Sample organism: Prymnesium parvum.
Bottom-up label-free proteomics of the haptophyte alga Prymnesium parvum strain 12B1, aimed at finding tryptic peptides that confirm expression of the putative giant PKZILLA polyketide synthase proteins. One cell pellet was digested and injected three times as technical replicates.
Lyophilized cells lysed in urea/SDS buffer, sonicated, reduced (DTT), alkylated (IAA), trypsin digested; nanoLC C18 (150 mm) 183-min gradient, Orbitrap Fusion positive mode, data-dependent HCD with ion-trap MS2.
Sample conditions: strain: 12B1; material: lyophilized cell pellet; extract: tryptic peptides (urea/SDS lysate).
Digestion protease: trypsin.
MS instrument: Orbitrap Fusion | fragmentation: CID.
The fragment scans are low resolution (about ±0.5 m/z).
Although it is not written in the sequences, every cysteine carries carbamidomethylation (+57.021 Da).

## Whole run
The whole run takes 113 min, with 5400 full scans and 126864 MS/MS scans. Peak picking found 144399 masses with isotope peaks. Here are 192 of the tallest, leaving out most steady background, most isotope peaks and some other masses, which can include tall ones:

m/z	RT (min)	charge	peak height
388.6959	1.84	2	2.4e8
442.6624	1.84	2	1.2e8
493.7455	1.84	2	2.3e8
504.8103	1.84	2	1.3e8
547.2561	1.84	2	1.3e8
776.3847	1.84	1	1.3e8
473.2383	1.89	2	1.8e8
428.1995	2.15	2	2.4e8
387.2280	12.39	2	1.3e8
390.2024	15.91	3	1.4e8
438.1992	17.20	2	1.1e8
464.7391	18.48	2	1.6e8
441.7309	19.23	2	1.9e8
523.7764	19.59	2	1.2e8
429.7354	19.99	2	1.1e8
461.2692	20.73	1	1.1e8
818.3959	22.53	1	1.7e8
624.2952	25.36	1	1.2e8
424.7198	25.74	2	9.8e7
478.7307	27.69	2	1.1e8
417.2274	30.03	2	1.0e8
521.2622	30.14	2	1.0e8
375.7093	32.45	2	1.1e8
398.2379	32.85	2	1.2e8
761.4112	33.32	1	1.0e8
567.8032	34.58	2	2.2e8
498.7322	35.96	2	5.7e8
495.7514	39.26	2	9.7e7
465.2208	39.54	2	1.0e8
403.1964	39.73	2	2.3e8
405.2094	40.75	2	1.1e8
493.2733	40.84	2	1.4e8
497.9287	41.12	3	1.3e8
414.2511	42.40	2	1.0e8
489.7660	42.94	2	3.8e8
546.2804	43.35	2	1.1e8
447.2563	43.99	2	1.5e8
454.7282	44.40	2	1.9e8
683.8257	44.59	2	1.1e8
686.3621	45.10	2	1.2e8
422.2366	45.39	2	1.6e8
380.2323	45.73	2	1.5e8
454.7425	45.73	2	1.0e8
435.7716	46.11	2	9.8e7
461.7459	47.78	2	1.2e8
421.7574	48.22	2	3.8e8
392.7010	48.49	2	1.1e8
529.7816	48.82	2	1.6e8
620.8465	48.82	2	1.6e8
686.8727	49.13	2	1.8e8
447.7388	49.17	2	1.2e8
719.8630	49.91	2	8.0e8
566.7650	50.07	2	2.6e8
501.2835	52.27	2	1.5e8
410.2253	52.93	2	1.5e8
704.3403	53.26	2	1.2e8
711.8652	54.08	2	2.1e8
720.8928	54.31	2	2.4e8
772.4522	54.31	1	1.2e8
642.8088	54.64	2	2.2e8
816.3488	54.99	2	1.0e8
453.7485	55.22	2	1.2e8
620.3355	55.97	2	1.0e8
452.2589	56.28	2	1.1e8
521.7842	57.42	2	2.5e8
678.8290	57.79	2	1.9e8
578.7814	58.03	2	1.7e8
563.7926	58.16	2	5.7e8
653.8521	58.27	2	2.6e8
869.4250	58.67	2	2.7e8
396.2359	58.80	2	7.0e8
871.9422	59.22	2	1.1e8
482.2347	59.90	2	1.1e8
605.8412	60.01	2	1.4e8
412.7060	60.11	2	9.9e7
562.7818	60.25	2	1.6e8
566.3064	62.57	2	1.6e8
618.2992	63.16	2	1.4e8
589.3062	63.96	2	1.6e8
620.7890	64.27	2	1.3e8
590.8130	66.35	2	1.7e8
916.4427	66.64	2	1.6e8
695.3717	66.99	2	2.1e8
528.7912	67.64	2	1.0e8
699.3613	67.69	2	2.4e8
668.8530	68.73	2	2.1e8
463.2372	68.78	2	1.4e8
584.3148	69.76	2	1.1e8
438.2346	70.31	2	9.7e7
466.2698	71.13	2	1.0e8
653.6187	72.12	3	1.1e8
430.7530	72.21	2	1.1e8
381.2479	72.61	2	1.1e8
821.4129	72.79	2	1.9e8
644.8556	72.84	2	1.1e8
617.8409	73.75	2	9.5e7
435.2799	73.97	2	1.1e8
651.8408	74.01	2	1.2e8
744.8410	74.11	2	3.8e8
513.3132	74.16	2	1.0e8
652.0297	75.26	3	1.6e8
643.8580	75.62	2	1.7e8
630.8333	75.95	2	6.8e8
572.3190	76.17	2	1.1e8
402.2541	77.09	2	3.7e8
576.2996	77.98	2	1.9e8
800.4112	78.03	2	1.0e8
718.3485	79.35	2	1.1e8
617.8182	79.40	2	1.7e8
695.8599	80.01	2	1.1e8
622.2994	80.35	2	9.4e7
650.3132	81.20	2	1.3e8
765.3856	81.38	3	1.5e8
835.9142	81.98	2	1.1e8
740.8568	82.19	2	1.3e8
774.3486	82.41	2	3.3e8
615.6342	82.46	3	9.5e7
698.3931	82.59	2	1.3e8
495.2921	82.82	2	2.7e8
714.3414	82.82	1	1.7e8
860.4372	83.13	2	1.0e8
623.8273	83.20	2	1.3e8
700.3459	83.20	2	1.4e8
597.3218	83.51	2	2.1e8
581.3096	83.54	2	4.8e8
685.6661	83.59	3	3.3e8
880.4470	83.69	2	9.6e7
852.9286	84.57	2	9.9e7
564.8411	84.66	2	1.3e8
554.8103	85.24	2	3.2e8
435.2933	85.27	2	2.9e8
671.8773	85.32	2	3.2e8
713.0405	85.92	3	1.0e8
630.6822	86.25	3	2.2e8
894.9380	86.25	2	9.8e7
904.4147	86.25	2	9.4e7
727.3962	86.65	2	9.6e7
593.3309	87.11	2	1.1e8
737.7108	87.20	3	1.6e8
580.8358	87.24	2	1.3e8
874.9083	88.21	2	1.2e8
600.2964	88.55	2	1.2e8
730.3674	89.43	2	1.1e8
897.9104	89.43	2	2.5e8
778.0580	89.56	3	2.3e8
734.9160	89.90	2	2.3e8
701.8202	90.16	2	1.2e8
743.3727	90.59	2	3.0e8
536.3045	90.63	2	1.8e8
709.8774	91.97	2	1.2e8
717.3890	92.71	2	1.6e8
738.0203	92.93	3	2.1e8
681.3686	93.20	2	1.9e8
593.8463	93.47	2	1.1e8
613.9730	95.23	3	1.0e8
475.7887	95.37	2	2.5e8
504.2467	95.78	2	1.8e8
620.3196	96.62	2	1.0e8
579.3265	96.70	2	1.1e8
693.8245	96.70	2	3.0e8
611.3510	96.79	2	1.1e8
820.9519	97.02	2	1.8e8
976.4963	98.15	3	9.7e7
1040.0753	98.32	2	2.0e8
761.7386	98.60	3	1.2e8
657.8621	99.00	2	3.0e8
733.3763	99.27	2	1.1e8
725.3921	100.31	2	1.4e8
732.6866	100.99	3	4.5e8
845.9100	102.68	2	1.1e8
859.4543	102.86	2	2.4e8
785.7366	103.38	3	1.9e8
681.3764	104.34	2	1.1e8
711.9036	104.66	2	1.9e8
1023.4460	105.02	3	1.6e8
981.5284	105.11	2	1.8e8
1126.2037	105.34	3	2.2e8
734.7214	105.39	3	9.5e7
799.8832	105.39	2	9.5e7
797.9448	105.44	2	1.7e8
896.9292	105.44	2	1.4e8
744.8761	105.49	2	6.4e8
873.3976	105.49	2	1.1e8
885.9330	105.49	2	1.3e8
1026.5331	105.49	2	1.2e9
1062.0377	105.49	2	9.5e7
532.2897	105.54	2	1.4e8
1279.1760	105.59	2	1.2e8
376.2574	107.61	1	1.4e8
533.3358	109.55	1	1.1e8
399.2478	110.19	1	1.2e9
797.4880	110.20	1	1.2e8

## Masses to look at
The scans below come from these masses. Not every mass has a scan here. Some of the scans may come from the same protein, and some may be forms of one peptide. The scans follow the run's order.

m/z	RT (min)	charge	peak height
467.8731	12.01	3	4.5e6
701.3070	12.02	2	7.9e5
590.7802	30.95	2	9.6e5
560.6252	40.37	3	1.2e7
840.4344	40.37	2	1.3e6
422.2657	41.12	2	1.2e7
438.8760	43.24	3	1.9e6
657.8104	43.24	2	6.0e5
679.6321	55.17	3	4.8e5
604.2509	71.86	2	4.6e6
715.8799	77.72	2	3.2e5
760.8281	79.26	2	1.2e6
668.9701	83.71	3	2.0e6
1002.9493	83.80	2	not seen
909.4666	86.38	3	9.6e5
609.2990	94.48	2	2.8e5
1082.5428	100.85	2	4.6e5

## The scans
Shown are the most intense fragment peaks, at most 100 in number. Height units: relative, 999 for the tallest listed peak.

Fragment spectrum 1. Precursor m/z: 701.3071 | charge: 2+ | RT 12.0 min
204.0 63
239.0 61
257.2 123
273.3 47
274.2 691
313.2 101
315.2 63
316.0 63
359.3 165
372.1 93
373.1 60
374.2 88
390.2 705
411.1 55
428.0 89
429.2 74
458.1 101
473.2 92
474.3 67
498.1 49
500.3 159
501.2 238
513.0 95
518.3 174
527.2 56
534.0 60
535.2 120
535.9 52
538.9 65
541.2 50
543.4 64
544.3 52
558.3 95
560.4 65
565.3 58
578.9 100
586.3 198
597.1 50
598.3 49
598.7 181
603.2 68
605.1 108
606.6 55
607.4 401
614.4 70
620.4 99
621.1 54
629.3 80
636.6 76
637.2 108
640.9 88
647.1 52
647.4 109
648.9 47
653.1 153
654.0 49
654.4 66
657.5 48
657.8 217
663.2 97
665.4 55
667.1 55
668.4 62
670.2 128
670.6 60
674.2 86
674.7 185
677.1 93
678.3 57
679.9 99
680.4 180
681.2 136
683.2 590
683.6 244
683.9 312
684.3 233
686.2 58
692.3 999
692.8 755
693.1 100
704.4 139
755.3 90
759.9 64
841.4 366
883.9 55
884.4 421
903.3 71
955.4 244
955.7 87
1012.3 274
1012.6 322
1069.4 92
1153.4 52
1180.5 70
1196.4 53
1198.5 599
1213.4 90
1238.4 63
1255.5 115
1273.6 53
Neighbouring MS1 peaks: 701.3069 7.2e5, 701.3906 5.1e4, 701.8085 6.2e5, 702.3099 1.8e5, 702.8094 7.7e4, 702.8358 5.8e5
Suggested sequence: STGSNNHGEQWGK
Certainty: confident
Source protein: 6,7-dimethyl-8-ribityllumazine synthase (AB1Y20_005111, A0AB34J4E5)
Matched peaks: parent-H2O²⁺ 692.3 | y3 390.2 | b11 1198.5 | b9 884.4 | y11²⁺ 607.4 | y7 841.4 | b10 1012.6 | y8 955.4 | y12²⁺ 657.8 | b7-H2O 680.4 | y4 518.3 | y4-H2O 500.3 | y6 704.4 | y9²⁺ 535.2 | b12 1255.5 | y5 647.4 | y10²⁺ 578.9 | y9 1069.4 | b8 755.3 | b11-H2O 1180.5 | y2 204.0 | b4-H2O 315.2

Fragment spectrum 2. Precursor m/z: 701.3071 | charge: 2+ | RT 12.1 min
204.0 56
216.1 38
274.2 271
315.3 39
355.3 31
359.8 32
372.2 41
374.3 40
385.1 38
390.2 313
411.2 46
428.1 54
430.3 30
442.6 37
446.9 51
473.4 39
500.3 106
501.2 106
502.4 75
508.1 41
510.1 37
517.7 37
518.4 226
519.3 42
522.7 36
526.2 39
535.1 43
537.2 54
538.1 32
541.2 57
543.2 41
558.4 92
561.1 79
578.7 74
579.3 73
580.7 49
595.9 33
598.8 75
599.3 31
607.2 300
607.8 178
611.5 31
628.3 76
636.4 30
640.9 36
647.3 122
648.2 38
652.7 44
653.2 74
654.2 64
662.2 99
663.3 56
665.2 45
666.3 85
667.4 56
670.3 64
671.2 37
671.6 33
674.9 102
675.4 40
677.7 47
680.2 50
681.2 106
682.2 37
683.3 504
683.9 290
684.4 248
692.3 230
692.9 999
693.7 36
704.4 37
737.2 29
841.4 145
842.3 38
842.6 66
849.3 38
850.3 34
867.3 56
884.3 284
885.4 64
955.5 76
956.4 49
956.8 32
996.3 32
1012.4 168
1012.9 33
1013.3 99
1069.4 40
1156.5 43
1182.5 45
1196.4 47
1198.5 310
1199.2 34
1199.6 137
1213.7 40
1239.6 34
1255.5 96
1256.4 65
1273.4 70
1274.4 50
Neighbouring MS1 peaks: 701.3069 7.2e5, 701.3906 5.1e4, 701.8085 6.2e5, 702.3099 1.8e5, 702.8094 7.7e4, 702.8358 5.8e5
Same precursor as scan 1 and at about the same time. Shared peaks include that scan's y3, y4, y5, y6, y7, y8, y9 and y11²⁺.
Suggested sequence: STGSNNHGEQWGK
Certainty: confident
Source protein: 6,7-dimethyl-8-ribityllumazine synthase (AB1Y20_005111, A0AB34J4E5)
Matched peaks: y3 390.2 | b11 1198.5 | y11²⁺ 607.2 | b9 884.3 | parent-H2O²⁺ 692.3 | y4 518.4 | b10 1012.4 | y7 841.4 | y5 647.3 | y4-NH3 501.2 | b7-NH3 681.2 | y4-H2O 500.3 | b12 1255.5 | y8 955.5 | b12 isotope 1256.4 | b9 isotope 885.4 | a7 670.3 | b9-NH3 867.3 | y2 204.0 | b7-H2O 680.2 | y8 isotope 956.4 | y10 1156.5 | y4 isotope 519.3 | y3-H2O 372.2 | b6-H2O 543.2 | y9 1069.4 | y7 isotope 842.3 | y5 isotope 648.2 | y6 704.4 | b7-NH3 isotope 682.2 | b5-NH3 430.3 | b8-H2O 737.2

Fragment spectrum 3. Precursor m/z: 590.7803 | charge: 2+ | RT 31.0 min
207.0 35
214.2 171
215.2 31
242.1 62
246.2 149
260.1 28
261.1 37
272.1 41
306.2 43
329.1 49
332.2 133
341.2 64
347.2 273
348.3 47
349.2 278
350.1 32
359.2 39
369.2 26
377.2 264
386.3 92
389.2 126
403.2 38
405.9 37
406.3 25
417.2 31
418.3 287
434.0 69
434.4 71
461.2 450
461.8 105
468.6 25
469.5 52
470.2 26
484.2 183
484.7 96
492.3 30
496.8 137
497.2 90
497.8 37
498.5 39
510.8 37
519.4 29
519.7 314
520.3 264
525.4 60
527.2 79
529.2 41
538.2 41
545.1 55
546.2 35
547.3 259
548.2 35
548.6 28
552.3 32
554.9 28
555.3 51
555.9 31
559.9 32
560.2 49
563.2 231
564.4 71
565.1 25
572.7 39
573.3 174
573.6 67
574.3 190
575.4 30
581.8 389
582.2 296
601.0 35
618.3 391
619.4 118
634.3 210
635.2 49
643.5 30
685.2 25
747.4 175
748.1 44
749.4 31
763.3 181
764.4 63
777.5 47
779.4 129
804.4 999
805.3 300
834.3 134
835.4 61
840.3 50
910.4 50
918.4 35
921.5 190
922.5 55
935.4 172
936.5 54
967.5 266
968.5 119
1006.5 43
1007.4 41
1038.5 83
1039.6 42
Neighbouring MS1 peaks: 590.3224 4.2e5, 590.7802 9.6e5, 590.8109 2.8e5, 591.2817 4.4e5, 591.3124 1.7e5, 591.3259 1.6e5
Suggested sequence: AAAYGEAEATAR
Certainty: confident
Source protein: Bifunctional lysine-specific demethylase and histidyl-hydroxylase (AB1Y20_006963, A0AB34J279)
Matched peaks: y8 804.4 | y6 618.3 | parent-H2O²⁺ 581.8 | y10²⁺ 519.7 | y8 isotope 805.3 | y4 418.3 | a4 349.2 | y3 347.2 | y9 967.5 | b4 377.2 | y5 547.3 | b6 563.2 | b7 634.3 | y9²⁺ 484.2 | b8 763.3 | y7 747.4 | b10 935.4 | b3 214.2 | y2 246.2 | b9 834.3 | y9 isotope 968.5 | y6 isotope 619.4 | y10 1038.5 | b6 isotope 564.4 | b8 isotope 764.4 | b9 isotope 835.4 | b10 isotope 936.5 | b7 isotope 635.2 | b11 1006.5 | y10 isotope 1039.6 | y5-H2O 529.2 | b4-H2O 359.2 | y5 isotope 548.2 | a5 406.3

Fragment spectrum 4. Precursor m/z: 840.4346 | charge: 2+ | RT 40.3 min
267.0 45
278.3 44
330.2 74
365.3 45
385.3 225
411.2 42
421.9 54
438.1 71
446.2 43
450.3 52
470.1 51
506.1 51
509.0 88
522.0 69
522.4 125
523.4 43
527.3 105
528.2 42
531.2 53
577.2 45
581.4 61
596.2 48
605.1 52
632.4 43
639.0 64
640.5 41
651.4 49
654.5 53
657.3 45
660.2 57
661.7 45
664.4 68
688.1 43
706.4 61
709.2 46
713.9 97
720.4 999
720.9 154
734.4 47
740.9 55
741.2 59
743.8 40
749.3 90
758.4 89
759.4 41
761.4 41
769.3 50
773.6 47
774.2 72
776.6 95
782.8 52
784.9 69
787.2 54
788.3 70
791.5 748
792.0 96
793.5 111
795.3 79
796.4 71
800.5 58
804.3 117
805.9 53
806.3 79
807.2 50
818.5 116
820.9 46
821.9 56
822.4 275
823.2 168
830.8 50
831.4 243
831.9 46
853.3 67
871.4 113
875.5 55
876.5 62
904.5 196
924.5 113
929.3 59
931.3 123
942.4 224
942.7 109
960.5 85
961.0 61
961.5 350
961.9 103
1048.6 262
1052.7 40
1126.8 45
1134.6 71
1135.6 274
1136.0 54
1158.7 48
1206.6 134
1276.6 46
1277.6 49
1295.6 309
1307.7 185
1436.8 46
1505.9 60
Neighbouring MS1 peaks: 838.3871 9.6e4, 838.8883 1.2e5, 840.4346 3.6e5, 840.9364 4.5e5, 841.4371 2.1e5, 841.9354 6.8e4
Suggested sequence: AATETASSGLAPTHPIR
Certainty: confident
Source protein: 14-3-3 domain-containing protein (AB1Y20_020595, A0AB34JYH1)
Matched peaks: y6 720.4 | y7 791.5 | y9 961.5 | b14 1295.6 | y11 1135.6 | y10 1048.6 | parent-H2O²⁺ 831.4 | y3 385.3 | b11-H2O 942.4 | y8 904.5 | y13 1307.7 | y12 1206.6 | y4 522.4 | b10-H2O 871.4 | b6-H2O 527.3 | b9-H2O 758.4 | b11 960.5 | b16 1505.9 | b14-H2O 1277.6 | b13 1158.7 | y14 1436.8 | b7 632.4 | a5 446.2 | y4 isotope 523.4 | b6-H2O isotope 528.2 | b9-H2O isotope 759.4

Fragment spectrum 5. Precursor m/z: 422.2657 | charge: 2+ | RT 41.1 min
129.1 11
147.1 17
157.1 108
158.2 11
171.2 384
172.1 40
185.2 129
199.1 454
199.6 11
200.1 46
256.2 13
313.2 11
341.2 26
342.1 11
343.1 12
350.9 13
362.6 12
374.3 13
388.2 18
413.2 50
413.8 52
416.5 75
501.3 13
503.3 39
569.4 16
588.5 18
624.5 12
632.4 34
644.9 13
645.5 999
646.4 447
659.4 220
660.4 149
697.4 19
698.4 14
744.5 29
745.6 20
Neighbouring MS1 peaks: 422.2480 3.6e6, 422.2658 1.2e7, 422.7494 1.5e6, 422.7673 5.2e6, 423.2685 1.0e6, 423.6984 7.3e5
Suggested sequence: VVGSILQK
Certainty: confident
Source protein: 14-3-3 domain-containing protein (AB1Y20_020595, A0AB34JYH1)
Matched peaks: y6 645.5 | b2 199.1 | y6 isotope 646.4 | a2 171.2 | parent-H2O²⁺ 413.2 | y7 744.5 | b6 569.4

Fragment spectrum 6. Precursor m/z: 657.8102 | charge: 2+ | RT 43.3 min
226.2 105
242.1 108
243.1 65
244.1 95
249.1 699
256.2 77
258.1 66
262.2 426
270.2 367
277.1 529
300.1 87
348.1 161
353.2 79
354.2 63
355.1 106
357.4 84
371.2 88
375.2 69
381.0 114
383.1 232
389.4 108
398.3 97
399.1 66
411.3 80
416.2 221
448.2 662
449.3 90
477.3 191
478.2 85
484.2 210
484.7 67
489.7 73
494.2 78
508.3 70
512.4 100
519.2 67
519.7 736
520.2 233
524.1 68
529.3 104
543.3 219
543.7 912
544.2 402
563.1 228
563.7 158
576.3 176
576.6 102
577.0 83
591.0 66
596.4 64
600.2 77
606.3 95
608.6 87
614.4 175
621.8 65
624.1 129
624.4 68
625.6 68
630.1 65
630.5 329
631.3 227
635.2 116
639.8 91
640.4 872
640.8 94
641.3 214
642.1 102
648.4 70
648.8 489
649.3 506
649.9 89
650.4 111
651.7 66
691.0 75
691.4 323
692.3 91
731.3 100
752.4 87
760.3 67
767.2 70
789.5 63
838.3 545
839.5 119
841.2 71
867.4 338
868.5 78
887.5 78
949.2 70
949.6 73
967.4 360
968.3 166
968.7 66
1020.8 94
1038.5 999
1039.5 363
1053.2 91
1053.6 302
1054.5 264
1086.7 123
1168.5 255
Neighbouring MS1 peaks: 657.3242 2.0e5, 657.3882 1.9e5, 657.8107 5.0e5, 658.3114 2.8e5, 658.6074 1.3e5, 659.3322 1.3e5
Suggested sequence: YLAEFKDGEDK
Certainty: confident
Source protein: 14-3-3 domain-containing protein (AB1Y20_020595, A0AB34JYH1)
Matched peaks: y9 1038.5 | y9²⁺ 519.7 | a2 249.1 | y4 448.2 | y7 838.3 | b2 277.1 | parent-H2O²⁺ 648.8 | y2 262.2 | y9 isotope 1039.5 | y8 967.4 | b7 867.4 | y6 691.4 | b9 1053.6 | b10 1168.5 | y5 563.1 | y8²⁺ 484.2 | b4 477.3 | y8 isotope 968.3 | b3 348.1 | y7 isotope 839.5 | y2-H2O 244.1 | b5-H2O 606.3 | y6 isotope 692.3 | y4 isotope 449.3 | b6 752.4 | b7 isotope 868.5 | b5 624.4 | a5 596.4

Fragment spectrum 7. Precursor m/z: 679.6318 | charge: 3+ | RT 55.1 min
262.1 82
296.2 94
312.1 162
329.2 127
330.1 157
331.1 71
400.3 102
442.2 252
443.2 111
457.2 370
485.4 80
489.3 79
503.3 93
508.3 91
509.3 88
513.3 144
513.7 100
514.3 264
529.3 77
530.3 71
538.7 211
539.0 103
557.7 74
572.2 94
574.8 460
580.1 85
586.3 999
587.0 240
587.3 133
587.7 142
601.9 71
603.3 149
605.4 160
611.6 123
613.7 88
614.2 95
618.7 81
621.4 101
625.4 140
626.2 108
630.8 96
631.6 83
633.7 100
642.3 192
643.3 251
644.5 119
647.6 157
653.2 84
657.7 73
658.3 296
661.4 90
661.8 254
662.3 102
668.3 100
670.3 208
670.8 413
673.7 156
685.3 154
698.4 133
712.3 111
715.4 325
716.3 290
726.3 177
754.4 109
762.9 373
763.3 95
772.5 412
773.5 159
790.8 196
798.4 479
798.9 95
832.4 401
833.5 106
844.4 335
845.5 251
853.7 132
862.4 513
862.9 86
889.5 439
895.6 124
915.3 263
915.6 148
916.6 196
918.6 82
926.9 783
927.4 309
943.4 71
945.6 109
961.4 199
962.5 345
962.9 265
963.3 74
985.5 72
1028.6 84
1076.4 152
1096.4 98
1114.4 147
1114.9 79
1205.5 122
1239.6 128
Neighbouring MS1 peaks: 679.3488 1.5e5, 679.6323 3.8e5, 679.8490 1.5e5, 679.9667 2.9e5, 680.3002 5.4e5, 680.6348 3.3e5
Suggested sequence: LAEQAERYDEM(+15.99)VEYM(+15.99)K
Certainty: confident
Source protein: 14-3-3 domain-containing protein (AB1Y20_020595, A0AB34JYH1)
Matched peaks: y4 586.3 | y14²⁺ 926.9 | y13²⁺ 862.4 | b7 or y12²⁺ 798.4 | y6 832.4 | y11²⁺ 762.9 | y3 457.2 | y15²⁺ 962.5 | b4 442.2 | y8²⁺ or b9²⁺ 538.7 | y7 961.4 | b13²⁺ 790.8 | b6 or y15³⁺ 642.3 | b12²⁺ 726.3 | parent-H2O³⁺ 673.7 | y5 685.3 | y8 or b9 1076.4 | b10²⁺ 603.3 | b5 513.3 | y10²⁺ 698.4 | b10 1205.5 | y6 isotope 833.5

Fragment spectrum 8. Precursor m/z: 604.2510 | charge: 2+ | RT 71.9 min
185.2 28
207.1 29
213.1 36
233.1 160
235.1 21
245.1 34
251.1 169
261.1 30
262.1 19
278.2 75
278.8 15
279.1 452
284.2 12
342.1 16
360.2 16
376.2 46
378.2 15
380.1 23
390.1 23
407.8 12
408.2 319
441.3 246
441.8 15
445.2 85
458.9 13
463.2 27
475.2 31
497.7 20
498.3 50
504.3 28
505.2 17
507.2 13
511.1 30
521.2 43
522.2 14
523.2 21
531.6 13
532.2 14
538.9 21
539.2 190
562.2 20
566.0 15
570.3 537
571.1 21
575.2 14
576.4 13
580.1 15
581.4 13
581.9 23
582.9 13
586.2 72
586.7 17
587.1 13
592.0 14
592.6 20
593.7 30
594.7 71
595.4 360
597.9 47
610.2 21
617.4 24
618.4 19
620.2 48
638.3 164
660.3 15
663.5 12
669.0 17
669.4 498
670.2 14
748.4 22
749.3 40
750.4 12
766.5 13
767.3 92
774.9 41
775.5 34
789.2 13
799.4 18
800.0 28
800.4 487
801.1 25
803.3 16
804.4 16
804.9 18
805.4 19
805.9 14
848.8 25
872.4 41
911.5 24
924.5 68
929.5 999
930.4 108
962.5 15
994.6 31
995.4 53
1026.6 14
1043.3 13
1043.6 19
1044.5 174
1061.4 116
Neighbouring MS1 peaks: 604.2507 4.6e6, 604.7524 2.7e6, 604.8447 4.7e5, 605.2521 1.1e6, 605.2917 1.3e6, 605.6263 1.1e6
Suggested sequence: YDEMVEYMK
Certainty: confident
Source protein: 14-3-3 domain-containing protein (AB1Y20_020595, A0AB34JYH1)
Matched peaks: y7 929.5 | y4 570.3 | y5 669.4 | y6 800.4 | b2 279.1 | parent-H2O²⁺ 595.4 | b3 408.2 | y3 441.3 | b4 539.2 | y8 1044.5 | a2 251.1 | b5 638.3 | b8 1061.4 | b7 930.4 | b6 767.3 | y2 278.2 | b5-H2O 620.2 | b4-H2O 521.2 | b6-H2O 749.3 | y7-H2O 911.5 | b3-H2O 390.1 | y4 isotope 571.1 | b4-H2O isotope 522.2 | y5 isotope 670.2 | b6-H2O isotope 750.4

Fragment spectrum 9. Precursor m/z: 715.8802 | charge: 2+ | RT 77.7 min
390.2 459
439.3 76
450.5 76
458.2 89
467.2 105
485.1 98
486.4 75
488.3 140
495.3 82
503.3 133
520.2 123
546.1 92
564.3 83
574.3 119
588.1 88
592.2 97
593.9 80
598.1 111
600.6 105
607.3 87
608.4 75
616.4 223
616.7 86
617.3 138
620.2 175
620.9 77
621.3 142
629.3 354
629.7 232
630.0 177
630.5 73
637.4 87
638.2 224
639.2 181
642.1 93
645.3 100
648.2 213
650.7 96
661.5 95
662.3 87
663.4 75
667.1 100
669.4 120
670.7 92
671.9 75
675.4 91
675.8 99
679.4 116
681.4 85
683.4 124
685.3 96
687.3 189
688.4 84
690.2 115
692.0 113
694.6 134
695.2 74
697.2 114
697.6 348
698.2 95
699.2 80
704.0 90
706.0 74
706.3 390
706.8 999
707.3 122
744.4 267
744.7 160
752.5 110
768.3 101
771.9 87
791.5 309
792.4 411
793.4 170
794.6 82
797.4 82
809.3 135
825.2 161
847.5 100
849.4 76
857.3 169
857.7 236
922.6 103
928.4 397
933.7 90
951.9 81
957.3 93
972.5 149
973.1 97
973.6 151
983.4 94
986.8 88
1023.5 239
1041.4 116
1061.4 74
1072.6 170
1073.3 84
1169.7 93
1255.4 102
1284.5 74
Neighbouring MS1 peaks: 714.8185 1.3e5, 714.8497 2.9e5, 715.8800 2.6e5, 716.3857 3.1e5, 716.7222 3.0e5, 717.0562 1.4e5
Suggested sequence: ATGEGSAIQLLQSR
Certainty: confident
Source protein: PROP1-like PPR domain-containing protein (AB1Y20_013008, A0AB34IJF9)
Matched peaks: parent-H2O²⁺ 706.8 | y3 390.2 | b10 or y8 928.4 | y6 744.4 | b11-H2O 1023.5 | y5 616.4 | b8 687.3 | y12²⁺ 630.0 | y10 1072.6 | y4 or b6 503.3 | b7 574.3 | b8 isotope 688.4 | b9-H2O 797.4 | y12-H2O²⁺ 620.9

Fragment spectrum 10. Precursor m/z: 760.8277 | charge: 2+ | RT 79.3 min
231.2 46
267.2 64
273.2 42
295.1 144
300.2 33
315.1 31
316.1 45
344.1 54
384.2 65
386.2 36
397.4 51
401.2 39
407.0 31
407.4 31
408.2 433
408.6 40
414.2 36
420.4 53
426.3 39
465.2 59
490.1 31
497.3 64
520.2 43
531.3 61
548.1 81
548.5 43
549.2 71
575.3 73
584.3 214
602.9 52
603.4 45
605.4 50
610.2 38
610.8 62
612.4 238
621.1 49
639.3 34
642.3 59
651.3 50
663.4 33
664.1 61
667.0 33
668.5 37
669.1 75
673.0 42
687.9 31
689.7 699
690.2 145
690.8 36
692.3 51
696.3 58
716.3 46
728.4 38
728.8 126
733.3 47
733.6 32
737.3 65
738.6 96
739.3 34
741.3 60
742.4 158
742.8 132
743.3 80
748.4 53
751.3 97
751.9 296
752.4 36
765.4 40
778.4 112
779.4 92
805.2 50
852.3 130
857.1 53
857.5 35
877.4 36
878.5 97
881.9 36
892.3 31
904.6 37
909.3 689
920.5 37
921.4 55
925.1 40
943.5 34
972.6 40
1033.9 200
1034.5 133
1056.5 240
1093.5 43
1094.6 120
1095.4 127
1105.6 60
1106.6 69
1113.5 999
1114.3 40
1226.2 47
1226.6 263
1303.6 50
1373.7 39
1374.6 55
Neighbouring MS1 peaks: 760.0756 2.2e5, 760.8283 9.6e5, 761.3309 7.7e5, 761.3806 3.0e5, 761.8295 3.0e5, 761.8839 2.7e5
Suggested sequence: M(+15.99)FLGFGSTDESDAK
Certainty: confident
Source protein: 6,7-dimethyl-8-ribityllumazine synthase (AB1Y20_005111, A0AB34J4E5)
Matched peaks: y11 1113.5 | y9 909.3 | b3 408.2 | parent-H2O²⁺ 751.9 | y12 1226.6 | y10 1056.5 | b5 612.4 | a5 584.3 | b2 295.1 | y8 852.3 | y11-H2O 1095.4 | y5 549.2 | a2 267.2 | y5-H2O 531.3 | b4 465.2 | b13 1374.6 | y7-NH3 748.4 | b6-H2O 651.3 | b12 1303.6 | y7 765.4 | b9 972.6 | y13 1373.7 | a7 728.4 | b8 857.5 | y9-NH3 892.3

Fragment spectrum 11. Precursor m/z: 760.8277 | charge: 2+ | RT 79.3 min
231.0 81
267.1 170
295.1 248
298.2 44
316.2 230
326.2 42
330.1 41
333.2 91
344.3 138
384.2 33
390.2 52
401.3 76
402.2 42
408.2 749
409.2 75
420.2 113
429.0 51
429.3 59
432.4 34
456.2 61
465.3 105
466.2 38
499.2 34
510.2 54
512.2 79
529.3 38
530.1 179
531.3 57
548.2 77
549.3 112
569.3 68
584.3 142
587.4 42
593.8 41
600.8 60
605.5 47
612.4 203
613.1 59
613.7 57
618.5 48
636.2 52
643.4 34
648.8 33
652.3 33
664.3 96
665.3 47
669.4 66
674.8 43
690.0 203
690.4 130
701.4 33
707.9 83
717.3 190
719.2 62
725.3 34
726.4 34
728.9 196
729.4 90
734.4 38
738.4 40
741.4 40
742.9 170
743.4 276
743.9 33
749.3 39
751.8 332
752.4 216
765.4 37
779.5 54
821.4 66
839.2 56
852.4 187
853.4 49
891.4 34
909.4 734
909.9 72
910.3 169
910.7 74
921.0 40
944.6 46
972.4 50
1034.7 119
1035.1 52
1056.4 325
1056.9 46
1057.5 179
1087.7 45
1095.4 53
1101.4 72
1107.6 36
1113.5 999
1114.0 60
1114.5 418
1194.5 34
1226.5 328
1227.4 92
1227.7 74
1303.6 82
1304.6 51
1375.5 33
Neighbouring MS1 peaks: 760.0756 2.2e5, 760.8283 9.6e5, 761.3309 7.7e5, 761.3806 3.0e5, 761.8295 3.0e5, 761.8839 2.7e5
The same precursor as scan 10 and at about the same time. The peaks in common include scan 10's b9, b12, y5, y8, y9, y10, y11 and y12.
Suggested sequence: M(+15.99)FLGFGSTDESDAK
Certainty: confident
Source protein: 6,7-dimethyl-8-ribityllumazine synthase (AB1Y20_005111, A0AB34J4E5)
Matched peaks: y11 1113.5 | b3 408.2 | y9 909.4 | parent-H2O²⁺ 751.8 | y12 1226.5 | y10 1056.4 | b2 295.1 | y3-NH3 316.2 | b5 612.4 | y8 852.4 | a2 267.1 | a5 584.3 | y4 420.2 | y5 549.3 | b4 465.3 | y6 664.3 | y12 isotope 1227.4 | y3 333.2 | b12 1303.6 | b3 isotope 409.2 | b10 1101.4 | b6 669.4 | y11-H2O 1095.4 | b3-H2O 390.2 | b12 isotope 1304.6 | b9 972.4 | y8 isotope 853.4 | y6 isotope 665.3 | b7-H2O 738.4 | b4 isotope 466.2 | y9-H2O 891.4

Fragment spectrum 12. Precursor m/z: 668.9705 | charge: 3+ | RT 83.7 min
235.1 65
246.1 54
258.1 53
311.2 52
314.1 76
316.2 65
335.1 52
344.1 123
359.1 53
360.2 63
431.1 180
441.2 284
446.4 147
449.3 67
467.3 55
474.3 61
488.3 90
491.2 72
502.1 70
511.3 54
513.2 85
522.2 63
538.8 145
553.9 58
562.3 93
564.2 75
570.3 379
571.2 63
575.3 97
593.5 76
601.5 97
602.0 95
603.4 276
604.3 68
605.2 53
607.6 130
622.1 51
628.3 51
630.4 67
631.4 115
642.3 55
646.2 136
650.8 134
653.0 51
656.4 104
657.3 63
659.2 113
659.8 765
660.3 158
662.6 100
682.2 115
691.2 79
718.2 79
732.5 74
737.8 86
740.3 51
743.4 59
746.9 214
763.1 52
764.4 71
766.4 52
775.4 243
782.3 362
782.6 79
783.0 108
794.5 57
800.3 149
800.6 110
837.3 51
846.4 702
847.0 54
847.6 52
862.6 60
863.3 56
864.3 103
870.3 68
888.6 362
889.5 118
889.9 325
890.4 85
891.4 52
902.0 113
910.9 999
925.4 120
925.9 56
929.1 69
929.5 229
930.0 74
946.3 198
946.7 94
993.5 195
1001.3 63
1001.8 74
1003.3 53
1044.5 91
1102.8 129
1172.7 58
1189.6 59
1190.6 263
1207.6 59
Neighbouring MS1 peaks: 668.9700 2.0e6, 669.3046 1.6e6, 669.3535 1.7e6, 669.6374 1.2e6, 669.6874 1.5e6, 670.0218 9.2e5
Relative to scan 7, the neutral mass is about 31.98 Da lighter. Recurring here: scan 7's b5 and b10²⁺. Shifted by that mass, divided by the ion's charge: that scan's y6 to 800.3, y7 to 929.5, y10²⁺ to 682.2, y11²⁺ to 746.9, y13²⁺ to 846.4.
Suggested sequence: LAEQAERYDEMVEYMK
Certainty: confident
Source protein: 14-3-3 domain-containing protein (AB1Y20_020595, A0AB34JYH1)
Matched peaks: y14²⁺ 910.9 | b11-H2O²⁺ 659.8 | y13²⁺ 846.4 | y4 570.3 | y12²⁺ 782.3 | y3 441.2 | b10²⁺ 603.4 | y7 929.5 | y11²⁺ 746.9 | y15²⁺ 946.3 | y6 800.3 | b9²⁺ 538.8 | y10²⁺ 682.2 | y15³⁺ 631.4 | b14²⁺ 864.3 | y8 1044.5 | b5 513.2 | b3 314.1 | b15²⁺ 930.0 | y4 isotope 571.2 | y9 1207.6 | b6 642.3

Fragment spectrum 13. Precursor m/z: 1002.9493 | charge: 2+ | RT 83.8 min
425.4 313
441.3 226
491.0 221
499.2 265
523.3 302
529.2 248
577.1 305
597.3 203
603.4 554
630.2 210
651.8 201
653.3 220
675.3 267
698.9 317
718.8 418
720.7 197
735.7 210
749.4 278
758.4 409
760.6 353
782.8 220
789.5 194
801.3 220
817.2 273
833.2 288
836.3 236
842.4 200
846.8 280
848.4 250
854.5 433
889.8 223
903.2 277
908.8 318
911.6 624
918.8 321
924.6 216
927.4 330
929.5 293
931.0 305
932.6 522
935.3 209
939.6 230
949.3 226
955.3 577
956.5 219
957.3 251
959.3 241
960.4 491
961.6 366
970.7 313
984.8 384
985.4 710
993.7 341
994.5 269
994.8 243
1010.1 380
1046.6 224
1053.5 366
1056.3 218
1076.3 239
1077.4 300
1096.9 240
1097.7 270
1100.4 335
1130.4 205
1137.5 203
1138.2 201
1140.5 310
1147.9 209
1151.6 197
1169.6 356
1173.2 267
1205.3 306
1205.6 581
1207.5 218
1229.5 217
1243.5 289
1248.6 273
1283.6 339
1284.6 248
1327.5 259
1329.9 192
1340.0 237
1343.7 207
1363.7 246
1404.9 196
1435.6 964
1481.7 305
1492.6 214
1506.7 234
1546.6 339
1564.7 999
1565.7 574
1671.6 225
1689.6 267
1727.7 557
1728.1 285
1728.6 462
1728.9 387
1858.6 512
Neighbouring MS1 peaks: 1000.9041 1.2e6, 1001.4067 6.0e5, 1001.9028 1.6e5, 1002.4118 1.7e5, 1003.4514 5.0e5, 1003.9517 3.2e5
Same neutral mass as scan 12, at another charge and at about the same time. The peaks in common include scan 12's b10²⁺, y3, y7 and y9.
Suggested sequence: LAEQAERYDEMVEYMK
Certainty: confident
Source protein: 14-3-3 domain-containing protein (AB1Y20_020595, A0AB34JYH1)
Matched peaks: b13 1564.7 | b12 1435.6 | b10 1205.6 | b13 isotope 1565.7 | b14 1727.7 | b10²⁺ 603.4 | b15 1858.6 | parent-H2O²⁺ 993.7 | y7 929.5 | y10 1363.7 | y3 441.3 | b13²⁺ or y12²⁺ 782.8 | y9 1207.5 | y11 1492.6

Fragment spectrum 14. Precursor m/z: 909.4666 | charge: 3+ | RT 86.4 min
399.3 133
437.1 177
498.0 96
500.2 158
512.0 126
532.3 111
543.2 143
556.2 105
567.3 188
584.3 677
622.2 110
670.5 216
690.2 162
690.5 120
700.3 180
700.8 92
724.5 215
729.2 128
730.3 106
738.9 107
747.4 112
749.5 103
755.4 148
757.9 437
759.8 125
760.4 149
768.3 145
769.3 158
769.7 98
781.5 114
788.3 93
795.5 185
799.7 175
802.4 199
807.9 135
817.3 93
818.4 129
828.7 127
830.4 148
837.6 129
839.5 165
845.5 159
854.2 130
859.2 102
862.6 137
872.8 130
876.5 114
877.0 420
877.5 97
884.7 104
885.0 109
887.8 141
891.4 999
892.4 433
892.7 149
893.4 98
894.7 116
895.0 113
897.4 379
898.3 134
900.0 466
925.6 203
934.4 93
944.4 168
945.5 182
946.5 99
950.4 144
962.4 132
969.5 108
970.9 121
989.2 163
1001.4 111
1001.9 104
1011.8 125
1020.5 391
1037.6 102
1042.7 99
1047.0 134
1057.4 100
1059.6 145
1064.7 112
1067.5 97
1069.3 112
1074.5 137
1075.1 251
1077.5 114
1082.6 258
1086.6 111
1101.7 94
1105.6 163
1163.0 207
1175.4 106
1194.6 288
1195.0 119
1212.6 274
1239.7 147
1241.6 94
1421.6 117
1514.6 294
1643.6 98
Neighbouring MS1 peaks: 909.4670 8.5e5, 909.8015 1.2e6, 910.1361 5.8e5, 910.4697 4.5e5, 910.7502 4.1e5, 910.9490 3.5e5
Suggested sequence: none found

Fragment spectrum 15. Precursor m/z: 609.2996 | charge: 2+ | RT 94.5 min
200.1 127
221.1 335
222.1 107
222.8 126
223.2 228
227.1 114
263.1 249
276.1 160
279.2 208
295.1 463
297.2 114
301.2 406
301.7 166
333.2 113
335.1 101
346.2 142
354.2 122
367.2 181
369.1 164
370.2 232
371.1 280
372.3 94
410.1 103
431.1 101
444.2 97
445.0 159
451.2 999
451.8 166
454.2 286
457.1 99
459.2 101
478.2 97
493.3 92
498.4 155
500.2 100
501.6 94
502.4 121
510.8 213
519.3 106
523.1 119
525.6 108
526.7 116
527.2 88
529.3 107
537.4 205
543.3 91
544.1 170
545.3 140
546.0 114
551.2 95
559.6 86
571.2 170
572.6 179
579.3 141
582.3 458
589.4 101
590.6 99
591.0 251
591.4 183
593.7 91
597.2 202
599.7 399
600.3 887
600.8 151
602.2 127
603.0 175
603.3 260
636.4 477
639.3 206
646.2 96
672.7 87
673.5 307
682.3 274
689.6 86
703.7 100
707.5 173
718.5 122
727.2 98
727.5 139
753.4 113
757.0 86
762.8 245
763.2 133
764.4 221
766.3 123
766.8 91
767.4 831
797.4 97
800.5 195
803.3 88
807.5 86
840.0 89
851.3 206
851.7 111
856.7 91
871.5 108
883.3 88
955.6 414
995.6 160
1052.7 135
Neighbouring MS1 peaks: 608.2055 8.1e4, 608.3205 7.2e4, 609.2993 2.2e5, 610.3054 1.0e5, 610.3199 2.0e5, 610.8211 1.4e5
Suggested sequence: (+27.99)-GAPLSGAGKPMGF
Certainty: leaning
Source protein: 6,7-dimethyl-8-ribityllumazine synthase (AB1Y20_005111, A0AB34J4E5), if the peptide is right
Matched peaks: y4 451.2 | parent-H2O²⁺ 600.3 | b9 767.4 | y6 636.4 | b7 582.3 | b5 454.2 | y2 223.2 | y8 764.4 | b8 639.3 | b4 367.2 | b11 995.6 | y5 579.3 | y3 or y7²⁺ 354.2

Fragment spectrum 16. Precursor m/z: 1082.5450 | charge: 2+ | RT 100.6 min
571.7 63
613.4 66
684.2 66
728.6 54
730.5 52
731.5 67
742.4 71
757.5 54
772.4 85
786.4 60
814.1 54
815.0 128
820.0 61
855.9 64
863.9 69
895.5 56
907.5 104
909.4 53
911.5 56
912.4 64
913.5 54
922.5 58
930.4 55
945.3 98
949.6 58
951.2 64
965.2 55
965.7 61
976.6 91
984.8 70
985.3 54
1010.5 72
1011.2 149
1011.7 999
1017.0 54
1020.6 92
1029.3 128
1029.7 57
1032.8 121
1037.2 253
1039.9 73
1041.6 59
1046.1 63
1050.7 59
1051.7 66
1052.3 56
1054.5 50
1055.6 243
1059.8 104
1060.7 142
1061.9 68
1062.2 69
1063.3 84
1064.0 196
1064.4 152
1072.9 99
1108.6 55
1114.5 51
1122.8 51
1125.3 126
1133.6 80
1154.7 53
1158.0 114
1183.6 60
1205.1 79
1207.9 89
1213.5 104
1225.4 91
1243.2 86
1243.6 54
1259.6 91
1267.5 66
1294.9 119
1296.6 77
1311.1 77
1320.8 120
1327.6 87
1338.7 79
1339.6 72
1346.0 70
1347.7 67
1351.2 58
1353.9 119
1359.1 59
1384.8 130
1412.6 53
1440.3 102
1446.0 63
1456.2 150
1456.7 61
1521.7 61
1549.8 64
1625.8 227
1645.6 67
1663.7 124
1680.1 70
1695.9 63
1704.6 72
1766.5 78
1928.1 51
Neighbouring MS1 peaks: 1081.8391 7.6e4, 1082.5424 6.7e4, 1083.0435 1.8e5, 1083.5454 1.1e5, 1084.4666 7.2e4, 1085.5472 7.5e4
Suggested sequence: AAPPSDPSLDLADALSAAPAASR
Certainty: fairly confident
Source protein: Bifunctional lysine-specific demethylase and histidyl-hydroxylase (AB1Y20_006963, A0AB34J279)
Matched peaks: y21²⁺ 1011.7 | y17 1625.8 | b11 1064.4 | y11 1029.3 | b18 1663.7 | y13 1213.5 | b10 951.2 | b16 1521.7

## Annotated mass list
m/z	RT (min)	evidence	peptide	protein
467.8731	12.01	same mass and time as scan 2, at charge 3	STGSNNHGEQWGK	6,7-dimethyl-8-ribityllumazine synthase (A0AB34J4E5)
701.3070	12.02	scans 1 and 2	STGSNNHGEQWGK	6,7-dimethyl-8-ribityllumazine synthase (A0AB34J4E5)
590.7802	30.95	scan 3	AAAYGEAEATAR	Bifunctional lysine-specific demethylase and histidyl-hydroxylase (A0AB34J279)
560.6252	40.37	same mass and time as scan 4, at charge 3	AATETASSGLAPTHPIR	14-3-3 domain-containing protein (A0AB34JYH1)
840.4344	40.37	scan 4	AATETASSGLAPTHPIR	14-3-3 domain-containing protein (A0AB34JYH1)
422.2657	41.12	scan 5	VVGSILQK	14-3-3 domain-containing protein (A0AB34JYH1)
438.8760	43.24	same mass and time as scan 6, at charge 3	YLAEFKDGEDK	14-3-3 domain-containing protein (A0AB34JYH1)
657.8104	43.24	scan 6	YLAEFKDGEDK	14-3-3 domain-containing protein (A0AB34JYH1)
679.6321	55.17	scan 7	LAEQAERYDEM(+15.99)VEYM(+15.99)K	14-3-3 domain-containing protein (A0AB34JYH1)
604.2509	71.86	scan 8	YDEMVEYMK	14-3-3 domain-containing protein (A0AB34JYH1)
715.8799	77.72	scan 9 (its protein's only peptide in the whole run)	ATGEGSAIQLLQSR	PROP1-like PPR domain-containing protein (A0AB34IJF9) (rests on one peptide)
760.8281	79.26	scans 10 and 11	M(+15.99)FLGFGSTDESDAK	6,7-dimethyl-8-ribityllumazine synthase (A0AB34J4E5)
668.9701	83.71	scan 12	LAEQAERYDEMVEYMK	14-3-3 domain-containing protein (A0AB34JYH1)
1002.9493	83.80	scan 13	LAEQAERYDEMVEYMK	14-3-3 domain-containing protein (A0AB34JYH1)
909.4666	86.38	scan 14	no label	-
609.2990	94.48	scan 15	(+27.99)-GAPLSGAGKPMGF (uncertain)	6,7-dimethyl-8-ribityllumazine synthase (A0AB34J4E5), if the peptide is right
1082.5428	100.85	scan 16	AAPPSDPSLDLADALSAAPAASR	Bifunctional lysine-specific demethylase and histidyl-hydroxylase (A0AB34J279)

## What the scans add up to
- Scans 1, 2, 10 and 11: 2 peptides of 6,7-dimethyl-8-ribityllumazine synthase (AB1Y20_005111, A0AB34J4E5). These scans cover residues 161-173 and 192-205 of its 218 residues. Scan 15 may belong here too.
- Scans 3 and 16: 2 peptides of Bifunctional lysine-specific demethylase and histidyl-hydroxylase (AB1Y20_006963, A0AB34J279). These scans cover residues 36-58 and 423-434 of its 491 residues.
- Scans 4, 5, 6, 7, 8, 12 and 13: 5 peptides of 14-3-3 domain-containing protein (AB1Y20_020595, A0AB34JYH1). These scans cover residues 43-58, 92-99, 162-172 and 185-201 of its 269 residues.